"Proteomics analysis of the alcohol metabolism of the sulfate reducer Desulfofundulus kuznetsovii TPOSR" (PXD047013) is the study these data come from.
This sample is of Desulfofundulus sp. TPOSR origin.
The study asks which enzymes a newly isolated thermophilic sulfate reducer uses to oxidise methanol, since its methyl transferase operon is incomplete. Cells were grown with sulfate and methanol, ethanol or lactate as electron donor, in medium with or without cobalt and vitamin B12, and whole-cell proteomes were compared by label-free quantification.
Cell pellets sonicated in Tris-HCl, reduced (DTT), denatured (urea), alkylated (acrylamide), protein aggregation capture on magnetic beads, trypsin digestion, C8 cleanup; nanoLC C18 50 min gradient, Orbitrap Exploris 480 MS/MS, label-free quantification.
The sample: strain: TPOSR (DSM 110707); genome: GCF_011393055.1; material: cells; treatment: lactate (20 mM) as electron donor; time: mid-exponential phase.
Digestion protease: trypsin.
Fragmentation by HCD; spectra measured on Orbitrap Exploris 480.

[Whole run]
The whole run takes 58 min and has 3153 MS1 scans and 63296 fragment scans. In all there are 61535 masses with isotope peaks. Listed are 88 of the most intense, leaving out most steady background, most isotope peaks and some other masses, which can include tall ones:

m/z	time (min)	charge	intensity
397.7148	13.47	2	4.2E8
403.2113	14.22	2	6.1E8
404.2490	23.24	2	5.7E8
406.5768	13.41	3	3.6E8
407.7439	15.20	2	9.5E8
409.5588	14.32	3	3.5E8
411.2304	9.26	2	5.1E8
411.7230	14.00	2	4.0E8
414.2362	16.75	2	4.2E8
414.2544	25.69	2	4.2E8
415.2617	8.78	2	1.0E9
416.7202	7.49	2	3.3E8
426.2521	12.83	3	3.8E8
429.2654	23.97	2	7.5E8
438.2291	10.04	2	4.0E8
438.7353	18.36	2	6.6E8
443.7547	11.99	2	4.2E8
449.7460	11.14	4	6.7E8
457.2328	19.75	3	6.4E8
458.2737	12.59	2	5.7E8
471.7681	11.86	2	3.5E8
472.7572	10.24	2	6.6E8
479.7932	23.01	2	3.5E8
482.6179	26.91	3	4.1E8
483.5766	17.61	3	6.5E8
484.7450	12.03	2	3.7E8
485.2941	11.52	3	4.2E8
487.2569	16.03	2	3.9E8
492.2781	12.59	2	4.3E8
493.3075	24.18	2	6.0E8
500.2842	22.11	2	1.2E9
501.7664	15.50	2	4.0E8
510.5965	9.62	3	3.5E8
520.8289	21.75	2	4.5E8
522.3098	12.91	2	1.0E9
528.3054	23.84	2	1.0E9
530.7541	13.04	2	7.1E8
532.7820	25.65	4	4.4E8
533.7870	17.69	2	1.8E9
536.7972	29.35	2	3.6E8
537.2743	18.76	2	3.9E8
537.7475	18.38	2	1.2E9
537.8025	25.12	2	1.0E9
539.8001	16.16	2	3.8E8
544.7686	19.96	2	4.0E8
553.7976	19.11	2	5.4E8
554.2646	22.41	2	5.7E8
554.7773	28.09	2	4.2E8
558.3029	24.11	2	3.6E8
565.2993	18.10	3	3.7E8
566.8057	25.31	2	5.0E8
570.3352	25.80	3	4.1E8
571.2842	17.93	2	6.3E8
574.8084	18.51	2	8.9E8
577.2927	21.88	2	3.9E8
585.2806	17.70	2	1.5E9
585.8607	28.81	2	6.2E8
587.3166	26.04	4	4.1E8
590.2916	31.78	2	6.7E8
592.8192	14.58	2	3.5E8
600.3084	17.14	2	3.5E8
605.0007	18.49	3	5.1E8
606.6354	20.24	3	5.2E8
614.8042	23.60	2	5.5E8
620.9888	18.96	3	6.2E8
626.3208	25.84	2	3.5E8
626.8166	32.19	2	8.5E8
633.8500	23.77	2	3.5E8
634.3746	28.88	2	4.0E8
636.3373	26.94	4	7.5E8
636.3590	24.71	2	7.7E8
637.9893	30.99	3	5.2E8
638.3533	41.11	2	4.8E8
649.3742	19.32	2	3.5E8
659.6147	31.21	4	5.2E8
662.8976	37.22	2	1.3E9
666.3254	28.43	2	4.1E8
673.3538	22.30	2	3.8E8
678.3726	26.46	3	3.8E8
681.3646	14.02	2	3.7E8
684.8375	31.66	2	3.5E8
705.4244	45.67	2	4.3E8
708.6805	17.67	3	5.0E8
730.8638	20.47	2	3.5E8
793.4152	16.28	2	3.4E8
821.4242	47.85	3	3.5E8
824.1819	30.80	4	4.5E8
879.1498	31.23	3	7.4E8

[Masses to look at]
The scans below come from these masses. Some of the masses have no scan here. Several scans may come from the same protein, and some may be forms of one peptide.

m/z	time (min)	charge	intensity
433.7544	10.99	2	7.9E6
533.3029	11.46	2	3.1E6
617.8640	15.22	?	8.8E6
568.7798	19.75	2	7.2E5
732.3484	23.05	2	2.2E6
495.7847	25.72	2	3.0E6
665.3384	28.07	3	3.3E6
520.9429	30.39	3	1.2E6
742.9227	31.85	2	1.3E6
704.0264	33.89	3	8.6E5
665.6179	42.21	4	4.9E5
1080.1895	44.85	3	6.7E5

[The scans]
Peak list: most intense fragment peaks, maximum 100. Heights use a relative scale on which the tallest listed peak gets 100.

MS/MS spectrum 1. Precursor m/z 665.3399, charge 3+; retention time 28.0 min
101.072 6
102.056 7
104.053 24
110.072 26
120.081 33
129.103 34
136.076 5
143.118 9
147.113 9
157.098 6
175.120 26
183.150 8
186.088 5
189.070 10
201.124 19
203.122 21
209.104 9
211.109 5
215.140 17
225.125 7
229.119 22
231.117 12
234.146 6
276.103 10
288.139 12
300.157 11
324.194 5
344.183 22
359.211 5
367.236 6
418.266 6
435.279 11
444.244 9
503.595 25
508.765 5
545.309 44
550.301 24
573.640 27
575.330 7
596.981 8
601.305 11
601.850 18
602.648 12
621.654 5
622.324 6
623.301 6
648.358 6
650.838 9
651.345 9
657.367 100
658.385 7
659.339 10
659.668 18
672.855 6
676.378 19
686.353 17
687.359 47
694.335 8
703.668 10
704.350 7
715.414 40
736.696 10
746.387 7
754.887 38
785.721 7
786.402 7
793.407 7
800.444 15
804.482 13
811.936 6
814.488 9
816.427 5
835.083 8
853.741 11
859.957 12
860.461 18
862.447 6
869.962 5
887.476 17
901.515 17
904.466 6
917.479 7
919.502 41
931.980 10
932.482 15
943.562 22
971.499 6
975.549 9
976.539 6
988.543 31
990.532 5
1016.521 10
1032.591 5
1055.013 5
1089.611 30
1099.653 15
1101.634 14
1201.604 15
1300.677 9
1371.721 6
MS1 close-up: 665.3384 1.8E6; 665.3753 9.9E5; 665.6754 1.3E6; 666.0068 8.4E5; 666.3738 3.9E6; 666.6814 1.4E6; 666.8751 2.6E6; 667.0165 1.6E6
Candidate sequences: {"MGSPIHAVGQESLHDFIR": "99%"}
Protein: Uncharacterized protein (SAMN02745219_03191, A0A1M6LMI8, Desulfofundulus thermosubterraneus)
Ion assignments:
- 101.072: immonium Q
- 102.056: immonium E
- 104.053: immonium M
- 110.072: immonium H
- 120.081: immonium F
- 175.120: y1
- 189.070: b2
- 276.103: b3
- 344.183: y5++
- 435.279: y3
- 444.244: y7++
- 508.765: y8++
- 550.301: y4
- 573.640: y15+++
- 575.330: internal PIHAVG
- 601.305: y10++
- 602.648: y16+++
- 621.654: y17+++
- 623.301: b6
- 650.838: y11++
- 651.345: y11++ isotope
- 659.339: p-H2O+++
- 659.668: p-NH3+++
- 686.353: y12++
- 687.359: y5
- 694.335: b7
- 754.887: y13++
- 793.407: b8
- 800.444: y6
- 859.957: y15++
- 860.461: y15++ isotope
- 887.476: y7
- 931.980: y17++
- 932.482: y17++ isotope
- 1016.521: y8
- 1201.604: y10
- 1300.677: y11
- 1371.721: y12

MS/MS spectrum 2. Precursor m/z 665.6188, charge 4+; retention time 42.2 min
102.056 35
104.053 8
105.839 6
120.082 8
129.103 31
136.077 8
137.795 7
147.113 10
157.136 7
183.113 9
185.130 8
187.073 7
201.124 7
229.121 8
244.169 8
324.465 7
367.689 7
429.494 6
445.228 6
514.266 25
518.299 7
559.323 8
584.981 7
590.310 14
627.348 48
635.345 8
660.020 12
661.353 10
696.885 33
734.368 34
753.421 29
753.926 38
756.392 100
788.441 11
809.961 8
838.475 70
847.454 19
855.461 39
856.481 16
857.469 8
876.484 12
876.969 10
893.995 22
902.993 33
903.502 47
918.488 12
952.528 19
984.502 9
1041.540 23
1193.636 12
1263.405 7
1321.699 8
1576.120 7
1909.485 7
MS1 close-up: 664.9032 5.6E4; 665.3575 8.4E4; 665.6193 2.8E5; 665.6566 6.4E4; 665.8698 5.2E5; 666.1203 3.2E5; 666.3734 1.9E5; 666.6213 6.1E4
Candidate sequences: {"RLDELEVEGLLAKFQALSEENKK": "99%"}
Protein: Uncharacterized protein (SAMN02745219_03191, A0A1M6LMI8, Desulfofundulus thermosubterraneus)
Ion assignments:
- 102.056: immonium E
- 120.082: immonium F
- 129.103: y1-H2O
- 147.113: y1
- 157.136: internal LA-CO
- 183.113: internal LS-H2O
- 185.130: internal LA
- 187.073: internal EG
- 201.124: internal LS
- 229.121: internal LD
- 367.689: y6++
- 514.266: b4
- 518.299: y4
- 559.323: y15+++
- 627.348: b5
- 635.345: y17+++
- 661.353: y11++
- 696.885: y12++
- 734.368: y6
- 753.421: y13++
- 753.926: y13++ isotope
- 756.392: b6
- 809.961: y14++
- 838.475: y15++
- 847.454: y7
- 855.461: b7
- 893.995: y16-H2O++
- 902.993: y16++
- 903.502: y16++ isotope
- 918.488: y8
- 952.528: y17++
- 984.502: b8
- 1041.540: b9
- 1193.636: y10
- 1321.699: y11

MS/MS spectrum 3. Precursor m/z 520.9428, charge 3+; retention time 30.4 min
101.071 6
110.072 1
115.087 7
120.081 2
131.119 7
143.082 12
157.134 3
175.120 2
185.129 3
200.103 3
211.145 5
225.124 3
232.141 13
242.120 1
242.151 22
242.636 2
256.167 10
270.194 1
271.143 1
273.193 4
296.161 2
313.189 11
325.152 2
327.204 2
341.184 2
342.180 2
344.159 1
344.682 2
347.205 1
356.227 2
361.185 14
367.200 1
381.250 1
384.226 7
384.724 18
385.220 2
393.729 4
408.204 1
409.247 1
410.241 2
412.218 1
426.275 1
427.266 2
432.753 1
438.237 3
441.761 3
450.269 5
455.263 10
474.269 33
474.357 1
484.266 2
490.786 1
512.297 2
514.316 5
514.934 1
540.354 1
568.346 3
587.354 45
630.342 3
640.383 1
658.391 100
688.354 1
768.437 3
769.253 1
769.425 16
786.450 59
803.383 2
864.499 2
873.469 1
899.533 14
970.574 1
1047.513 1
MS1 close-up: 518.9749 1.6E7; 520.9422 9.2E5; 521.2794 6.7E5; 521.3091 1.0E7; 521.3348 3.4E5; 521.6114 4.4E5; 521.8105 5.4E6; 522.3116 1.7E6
Candidate sequences: {"RIPFPFDGFHTAR": "90%"}
Protein: Uncharacterized protein (SAMN02745219_03191, A0A1M6LMI8, Desulfofundulus thermosubterraneus)
Ion assignments:
- 110.072: immonium H
- 120.081: immonium F
- 175.120: y1
- 242.636: y4++
- 270.194: b2
- 344.682: y6++
- 347.205: y3
- 484.266: y4
- 514.316: b4
- 514.934: p-H2O+++
- 688.354: y6
- 803.383: y7
- 873.469: b7
- 1047.513: y9
Likely interfering peptide: AALQAILEGR/2 at m/z 521.31, with b2 143.082, y2 232.141, b3 256.167, y3 361.185, b4 384.226, b5 455.263, y4 474.269, b6 568.346, y5 587.354, y6 658.391, y7 786.450, y8 899.533, y9 970.574

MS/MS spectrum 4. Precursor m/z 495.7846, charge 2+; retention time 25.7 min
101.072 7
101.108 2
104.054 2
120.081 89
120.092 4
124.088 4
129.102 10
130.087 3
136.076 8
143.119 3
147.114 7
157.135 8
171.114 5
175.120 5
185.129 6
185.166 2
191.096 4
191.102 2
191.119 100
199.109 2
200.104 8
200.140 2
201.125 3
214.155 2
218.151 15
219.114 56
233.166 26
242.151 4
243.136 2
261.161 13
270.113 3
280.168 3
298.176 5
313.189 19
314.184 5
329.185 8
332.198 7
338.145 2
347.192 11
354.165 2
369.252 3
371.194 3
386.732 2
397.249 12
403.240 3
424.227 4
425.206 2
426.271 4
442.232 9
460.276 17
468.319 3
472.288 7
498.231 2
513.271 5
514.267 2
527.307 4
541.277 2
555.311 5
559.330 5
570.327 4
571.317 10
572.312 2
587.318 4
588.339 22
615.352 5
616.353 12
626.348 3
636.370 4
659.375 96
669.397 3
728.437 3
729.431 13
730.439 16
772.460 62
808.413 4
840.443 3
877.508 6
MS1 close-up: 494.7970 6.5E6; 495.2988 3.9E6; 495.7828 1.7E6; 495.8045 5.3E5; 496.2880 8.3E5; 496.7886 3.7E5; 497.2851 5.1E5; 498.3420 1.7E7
Candidate sequences: {"AFIAQLEAK": "90%"}
Protein: Uncharacterized protein (SAMN02745219_03191, A0A1M6LMI8, Desulfofundulus thermosubterraneus)
Ion assignments:
- 101.072: immonium Q
- 101.108: immonium K
- 120.081: immonium F
- 129.102: y1-H2O
- 130.087: y1-NH3
- 147.114: y1
- 157.135: internal IA-CO
- 185.129: internal IA
- 191.119: a2
- 200.104: internal AQ
- 200.140: y2-H2O
- 201.125: y2-NH3
- 214.155: internal QL-CO
- 218.151: y2
- 219.114: b2
- 233.166: internal FI-CO
- 242.151: internal QL
- 243.136: internal LE
- 261.161: internal FI
- 313.189: internal IAQ
- 314.184: b3-H2O
- 329.185: y3-H2O
- 332.198: b3
- 347.192: y3
- 371.194: internal QLE
- 386.732: y7++
- 403.240: b4
- 426.271: internal IAQL
- 442.232: internal AQLE
- 460.276: y4
- 514.267: b5-NH3
- 570.327: y5-H2O
- 571.317: y5-NH3
- 588.339: y5
- 659.375: y6
- 772.460: y7

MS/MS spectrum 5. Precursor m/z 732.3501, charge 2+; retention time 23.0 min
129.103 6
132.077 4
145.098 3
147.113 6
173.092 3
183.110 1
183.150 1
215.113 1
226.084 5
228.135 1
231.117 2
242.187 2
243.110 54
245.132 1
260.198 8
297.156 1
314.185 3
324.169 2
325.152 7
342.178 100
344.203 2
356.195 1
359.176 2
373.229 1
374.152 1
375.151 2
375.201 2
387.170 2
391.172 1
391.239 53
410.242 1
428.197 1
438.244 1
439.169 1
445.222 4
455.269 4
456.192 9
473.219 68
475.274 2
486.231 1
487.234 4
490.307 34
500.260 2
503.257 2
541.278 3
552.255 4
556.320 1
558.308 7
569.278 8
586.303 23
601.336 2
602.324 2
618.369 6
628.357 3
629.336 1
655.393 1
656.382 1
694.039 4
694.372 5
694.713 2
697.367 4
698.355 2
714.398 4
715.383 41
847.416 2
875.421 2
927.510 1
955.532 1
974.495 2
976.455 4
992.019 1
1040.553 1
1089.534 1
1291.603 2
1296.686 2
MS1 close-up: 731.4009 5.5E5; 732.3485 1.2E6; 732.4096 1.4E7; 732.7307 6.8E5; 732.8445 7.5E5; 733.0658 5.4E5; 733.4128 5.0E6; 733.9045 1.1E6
Candidate sequences: {"TASDIENMVQNNK": "90%"}
Protein: Uncharacterized protein (SAMN02745219_03191, A0A1M6LMI8, Desulfofundulus thermosubterraneus)
Ion assignments:
- 129.103: y1-H2O
- 145.098: a2
- 147.113: y1
- 173.092: b2
- 375.151: b4
- 375.201: y3
- 486.231: y4-NH3
- 503.257: y4
- 602.324: y5
- 847.416: y7
- 976.455: y8
- 1089.534: y9
- 1291.603: y11

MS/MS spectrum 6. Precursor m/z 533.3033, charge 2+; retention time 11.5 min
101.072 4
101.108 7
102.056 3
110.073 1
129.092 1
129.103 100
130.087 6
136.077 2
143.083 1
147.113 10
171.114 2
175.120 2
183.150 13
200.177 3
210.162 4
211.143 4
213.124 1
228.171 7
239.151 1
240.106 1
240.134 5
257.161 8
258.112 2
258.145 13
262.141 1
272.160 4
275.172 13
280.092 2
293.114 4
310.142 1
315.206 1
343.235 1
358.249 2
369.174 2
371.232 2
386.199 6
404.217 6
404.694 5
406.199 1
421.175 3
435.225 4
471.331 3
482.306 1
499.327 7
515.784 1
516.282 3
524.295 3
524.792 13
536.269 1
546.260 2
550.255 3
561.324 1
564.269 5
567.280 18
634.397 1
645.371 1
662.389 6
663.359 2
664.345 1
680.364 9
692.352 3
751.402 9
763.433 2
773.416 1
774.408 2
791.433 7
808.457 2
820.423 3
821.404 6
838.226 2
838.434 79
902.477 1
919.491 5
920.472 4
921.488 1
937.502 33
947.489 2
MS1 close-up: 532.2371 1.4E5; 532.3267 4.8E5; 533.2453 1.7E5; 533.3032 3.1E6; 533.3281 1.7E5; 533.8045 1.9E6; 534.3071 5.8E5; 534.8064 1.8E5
Candidate sequences: {"KVSAIYEQK": "99%"}
Protein: Uncharacterized protein (SAMN02745219_03191, A0A1M6LMI8, Desulfofundulus thermosubterraneus)
Ion assignments:
- 101.072: immonium Q
- 101.108: a1
- 102.056: immonium E
- 129.103: y1-H2O
- 130.087: y1-NH3
- 136.077: immonium Y
- 147.113: y1
- 200.177: a2
- 210.162: b2-H2O
- 211.143: b2-NH3
- 228.171: b2
- 257.161: y2-H2O
- 258.145: y2-NH3
- 272.160: internal SAI
- 275.172: y2
- 293.114: internal YE
- 315.206: b3
- 371.232: internal VSAI
- 404.217: y3
- 406.199: internal IYE
- 421.175: internal YEQ
- 435.225: internal SAIY
- 471.331: a5
- 499.327: b5
- 524.295: p-H2O++
- 524.792: p-NH3++
- 550.255: y4-NH3
- 567.280: y4
- 634.397: a6
- 662.389: b6
- 680.364: y5
- 751.402: y6
- 763.433: a7
- 773.416: b7-H2O
- 774.408: b7-NH3
- 791.433: b7
- 820.423: y7-H2O
- 821.404: y7-NH3
- 838.434: y7
- 919.491: b8
- 920.472: y8-NH3
- 937.502: y8

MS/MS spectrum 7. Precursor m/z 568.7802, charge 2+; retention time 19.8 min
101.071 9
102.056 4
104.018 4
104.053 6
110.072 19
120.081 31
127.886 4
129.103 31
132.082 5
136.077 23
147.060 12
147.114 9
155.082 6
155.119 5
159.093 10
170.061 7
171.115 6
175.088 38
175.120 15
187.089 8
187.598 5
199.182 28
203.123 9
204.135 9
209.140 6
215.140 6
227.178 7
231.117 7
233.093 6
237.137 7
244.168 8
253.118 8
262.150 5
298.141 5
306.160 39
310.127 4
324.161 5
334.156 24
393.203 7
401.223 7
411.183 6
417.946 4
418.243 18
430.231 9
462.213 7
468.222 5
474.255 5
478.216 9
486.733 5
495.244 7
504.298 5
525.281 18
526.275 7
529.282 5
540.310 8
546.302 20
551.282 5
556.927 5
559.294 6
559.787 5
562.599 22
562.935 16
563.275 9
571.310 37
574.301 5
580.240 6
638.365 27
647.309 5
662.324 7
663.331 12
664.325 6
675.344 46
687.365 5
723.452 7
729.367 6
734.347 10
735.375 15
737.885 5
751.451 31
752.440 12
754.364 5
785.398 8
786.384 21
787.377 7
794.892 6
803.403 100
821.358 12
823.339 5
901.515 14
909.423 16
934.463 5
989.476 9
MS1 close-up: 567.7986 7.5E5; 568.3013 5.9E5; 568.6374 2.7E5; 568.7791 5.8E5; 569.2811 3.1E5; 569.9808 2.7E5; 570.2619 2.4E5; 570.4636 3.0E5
Candidate sequences: {"FWQEQGVSR": "99%"}
Protein: Putative protease (SAMN02745219_02275, A0A1M6ICP2, Desulfofundulus thermosubterraneus)
Ion assignments:
- 101.071: immonium Q
- 102.056: immonium E
- 120.081: immonium F
- 159.093: immonium W
- 175.120: y1
- 262.150: y2
- 306.160: a2
- 334.156: b2
- 393.203: y7-H2O++
- 418.243: y4
- 462.213: b3
- 486.733: y8-NH3++
- 495.244: y8++
- 529.282: y5-NH3
- 546.302: y5
- 675.344: y6
- 785.398: y7-H2O
- 786.384: y7-NH3
- 803.403: y7
- 989.476: y8

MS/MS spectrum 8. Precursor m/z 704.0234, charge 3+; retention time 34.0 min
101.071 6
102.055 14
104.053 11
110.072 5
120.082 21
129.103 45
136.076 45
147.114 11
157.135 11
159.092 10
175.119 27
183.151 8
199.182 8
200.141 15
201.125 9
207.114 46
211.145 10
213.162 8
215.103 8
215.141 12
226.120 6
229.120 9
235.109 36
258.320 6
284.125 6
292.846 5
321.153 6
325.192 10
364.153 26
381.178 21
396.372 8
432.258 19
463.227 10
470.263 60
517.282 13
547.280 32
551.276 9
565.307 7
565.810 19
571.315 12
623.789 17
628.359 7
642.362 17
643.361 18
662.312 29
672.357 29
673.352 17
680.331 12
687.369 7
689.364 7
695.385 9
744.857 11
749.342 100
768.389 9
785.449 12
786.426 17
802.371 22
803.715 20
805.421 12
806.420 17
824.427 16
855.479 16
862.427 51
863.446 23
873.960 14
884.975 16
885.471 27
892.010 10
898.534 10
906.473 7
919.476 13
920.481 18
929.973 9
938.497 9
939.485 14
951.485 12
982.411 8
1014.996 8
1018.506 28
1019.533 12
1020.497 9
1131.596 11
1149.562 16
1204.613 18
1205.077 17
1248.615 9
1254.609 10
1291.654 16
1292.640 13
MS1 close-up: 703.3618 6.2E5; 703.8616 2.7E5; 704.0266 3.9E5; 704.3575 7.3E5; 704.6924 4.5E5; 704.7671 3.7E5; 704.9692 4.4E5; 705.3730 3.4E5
Candidate sequences: {"AYEVLDKSWGVISDDGSIR": "99%"}
Protein: Uncharacterized protein (SAMN02745219_03191, A0A1M6LMI8, Desulfofundulus thermosubterraneus)
Ion assignments:
- 102.055: immonium E
- 136.076: immonium Y
- 159.092: immonium W
- 175.119: y1
- 207.114: a2
- 235.109: b2
- 364.153: b3
- 432.258: y4
- 463.227: b4
- 547.280: y5
- 662.312: y6
- 672.357: b12-H2O++
- 749.342: y7
- 824.427: y15++
- 862.427: y8
- 873.960: y16++
- 906.473: b8
- 929.973: y17-NH3++
- 1018.506: y10
- 1149.562: b10
- 1204.613: y11
- 1248.615: b11

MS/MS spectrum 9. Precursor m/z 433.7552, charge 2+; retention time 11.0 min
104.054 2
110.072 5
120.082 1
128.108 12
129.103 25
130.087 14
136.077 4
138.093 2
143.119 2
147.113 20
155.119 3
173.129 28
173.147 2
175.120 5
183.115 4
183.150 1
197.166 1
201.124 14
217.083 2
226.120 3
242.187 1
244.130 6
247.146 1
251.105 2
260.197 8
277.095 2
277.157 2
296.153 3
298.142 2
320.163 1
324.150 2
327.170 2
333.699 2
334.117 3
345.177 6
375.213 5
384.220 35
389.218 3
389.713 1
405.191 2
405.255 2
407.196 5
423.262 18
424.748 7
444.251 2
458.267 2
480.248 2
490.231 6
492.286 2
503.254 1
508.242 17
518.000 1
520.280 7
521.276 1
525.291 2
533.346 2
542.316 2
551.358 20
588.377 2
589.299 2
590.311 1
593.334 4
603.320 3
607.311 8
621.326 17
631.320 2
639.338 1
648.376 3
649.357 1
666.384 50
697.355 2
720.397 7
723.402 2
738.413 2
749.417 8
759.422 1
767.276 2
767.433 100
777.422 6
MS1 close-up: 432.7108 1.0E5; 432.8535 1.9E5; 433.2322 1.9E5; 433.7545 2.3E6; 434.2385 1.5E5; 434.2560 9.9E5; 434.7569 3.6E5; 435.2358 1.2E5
Candidate sequences: unidentified

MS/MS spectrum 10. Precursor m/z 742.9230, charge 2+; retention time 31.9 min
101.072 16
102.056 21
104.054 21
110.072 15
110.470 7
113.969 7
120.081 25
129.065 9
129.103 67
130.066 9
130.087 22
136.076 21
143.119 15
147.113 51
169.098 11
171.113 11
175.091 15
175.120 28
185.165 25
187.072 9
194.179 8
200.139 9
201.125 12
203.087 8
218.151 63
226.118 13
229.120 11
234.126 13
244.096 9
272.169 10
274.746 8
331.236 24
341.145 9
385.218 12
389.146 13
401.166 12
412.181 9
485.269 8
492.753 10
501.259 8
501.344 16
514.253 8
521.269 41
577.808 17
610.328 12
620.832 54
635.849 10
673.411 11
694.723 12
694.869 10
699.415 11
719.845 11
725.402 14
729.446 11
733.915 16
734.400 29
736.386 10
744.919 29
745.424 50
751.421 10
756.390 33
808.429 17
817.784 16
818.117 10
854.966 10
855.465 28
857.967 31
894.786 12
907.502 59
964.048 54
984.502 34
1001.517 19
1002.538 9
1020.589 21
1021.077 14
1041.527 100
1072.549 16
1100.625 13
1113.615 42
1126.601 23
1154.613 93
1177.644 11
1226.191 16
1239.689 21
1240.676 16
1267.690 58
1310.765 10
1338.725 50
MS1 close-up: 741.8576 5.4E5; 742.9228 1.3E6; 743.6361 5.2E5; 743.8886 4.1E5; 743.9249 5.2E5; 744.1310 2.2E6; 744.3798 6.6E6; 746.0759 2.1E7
Against scan 2, this peptide measures about 1174.61 Da lighter. Shared peaks include that scan's b4, b6, b7, b8, b9 and y1.
Candidate sequences: {"RLDELEVEGLLAK": "99%"}
Protein: Uncharacterized protein (SAMN02745219_03191, A0A1M6LMI8, Desulfofundulus thermosubterraneus)
Ion assignments:
- 102.056: immonium E
- 129.103: y1-H2O
- 130.087: y1-NH3
- 147.113: y1
- 200.139: y2-H2O
- 201.125: y2-NH3
- 218.151: y2
- 331.236: y3
- 385.218: b3
- 492.753: b8++
- 501.344: y5
- 514.253: b4
- 521.269: b9++
- 577.808: b10++
- 610.328: b5-NH3
- 729.446: y7
- 733.915: p-H2O++
- 734.400: p-NH3++
- 756.390: b6
- 855.465: b7
- 984.502: b8
- 1041.527: b9
- 1100.625: y10
- 1154.613: b10
- 1267.690: b11
- 1338.725: b12

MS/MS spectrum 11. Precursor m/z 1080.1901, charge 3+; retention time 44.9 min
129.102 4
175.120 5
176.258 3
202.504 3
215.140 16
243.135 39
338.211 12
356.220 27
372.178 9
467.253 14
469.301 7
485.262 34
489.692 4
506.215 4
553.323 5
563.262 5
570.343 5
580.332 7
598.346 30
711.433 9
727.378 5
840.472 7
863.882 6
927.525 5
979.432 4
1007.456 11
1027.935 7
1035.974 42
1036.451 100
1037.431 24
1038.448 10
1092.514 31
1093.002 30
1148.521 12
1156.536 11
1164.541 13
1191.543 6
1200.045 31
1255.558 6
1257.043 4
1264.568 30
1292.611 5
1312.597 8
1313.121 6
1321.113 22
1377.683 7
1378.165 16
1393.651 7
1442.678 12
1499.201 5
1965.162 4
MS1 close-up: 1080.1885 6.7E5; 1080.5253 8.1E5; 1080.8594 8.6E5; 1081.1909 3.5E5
Candidate sequences: {"EIIELLESQLGGTEGFETQKPMNMGEAMR": "99%"}
Protein: Uncharacterized protein (SAMN02745219_03191, A0A1M6LMI8, Desulfofundulus thermosubterraneus)
Ion assignments:
- 175.120: y1
- 215.140: a2
- 243.135: b2
- 338.211: b3-H2O
- 356.220: b3
- 467.253: b4-H2O
- 485.262: b4
- 563.262: y5
- 580.332: b5-H2O
- 598.346: b5
- 711.433: b6
- 840.472: b7
- 863.882: y15++
- 927.525: b8
- 1007.456: y18++
- 1035.974: y19++
- 1036.451: y9
- 1092.514: y20++
- 1156.536: y21++
- 1164.541: y10
- 1191.543: y22-NH3++
- 1200.045: y22++
- 1255.558: y23-H2O++
- 1264.568: y23++
- 1292.611: y11
- 1312.597: y24-NH3++
- 1321.113: y24++
- 1377.683: y25++
- 1393.651: y12

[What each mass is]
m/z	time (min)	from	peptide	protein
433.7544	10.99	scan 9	no label	-
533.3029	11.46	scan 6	KVSAIYEQK	Uncharacterized protein (A0A1M6LMI8)
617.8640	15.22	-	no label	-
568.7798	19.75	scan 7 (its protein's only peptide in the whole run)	FWQEQGVSR	Putative protease (A0A1M6ICP2) (rests on one peptide)
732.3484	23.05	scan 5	TASDIENMVQNNK	Uncharacterized protein (A0A1M6LMI8)
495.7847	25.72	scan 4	AFIAQLEAK	Uncharacterized protein (A0A1M6LMI8)
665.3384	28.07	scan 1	MGSPIHAVGQESLHDFIR	Uncharacterized protein (A0A1M6LMI8)
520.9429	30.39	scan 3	RIPFPFDGFHTAR	Uncharacterized protein (A0A1M6LMI8)
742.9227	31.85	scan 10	RLDELEVEGLLAK	Uncharacterized protein (A0A1M6LMI8)
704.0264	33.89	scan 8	AYEVLDKSWGVISDDGSIR	Uncharacterized protein (A0A1M6LMI8)
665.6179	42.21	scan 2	RLDELEVEGLLAKFQALSEENKK	Uncharacterized protein (A0A1M6LMI8)
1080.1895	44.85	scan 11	EIIELLESQLGGTEGFETQKPMNMGEAMR	Uncharacterized protein (A0A1M6LMI8)

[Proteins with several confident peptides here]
- Scans 1, 2, 3, 4, 5, 6, 8, 10 and 11: 9 peptides of Uncharacterized protein (SAMN02745219_03191, A0A1M6LMI8, Desulfofundulus thermosubterraneus). These scans cover residues 229-255, 581-589, 795-807, 842-860, 870-898, 1159-1171 and 1397-1419 of its 1442 residues.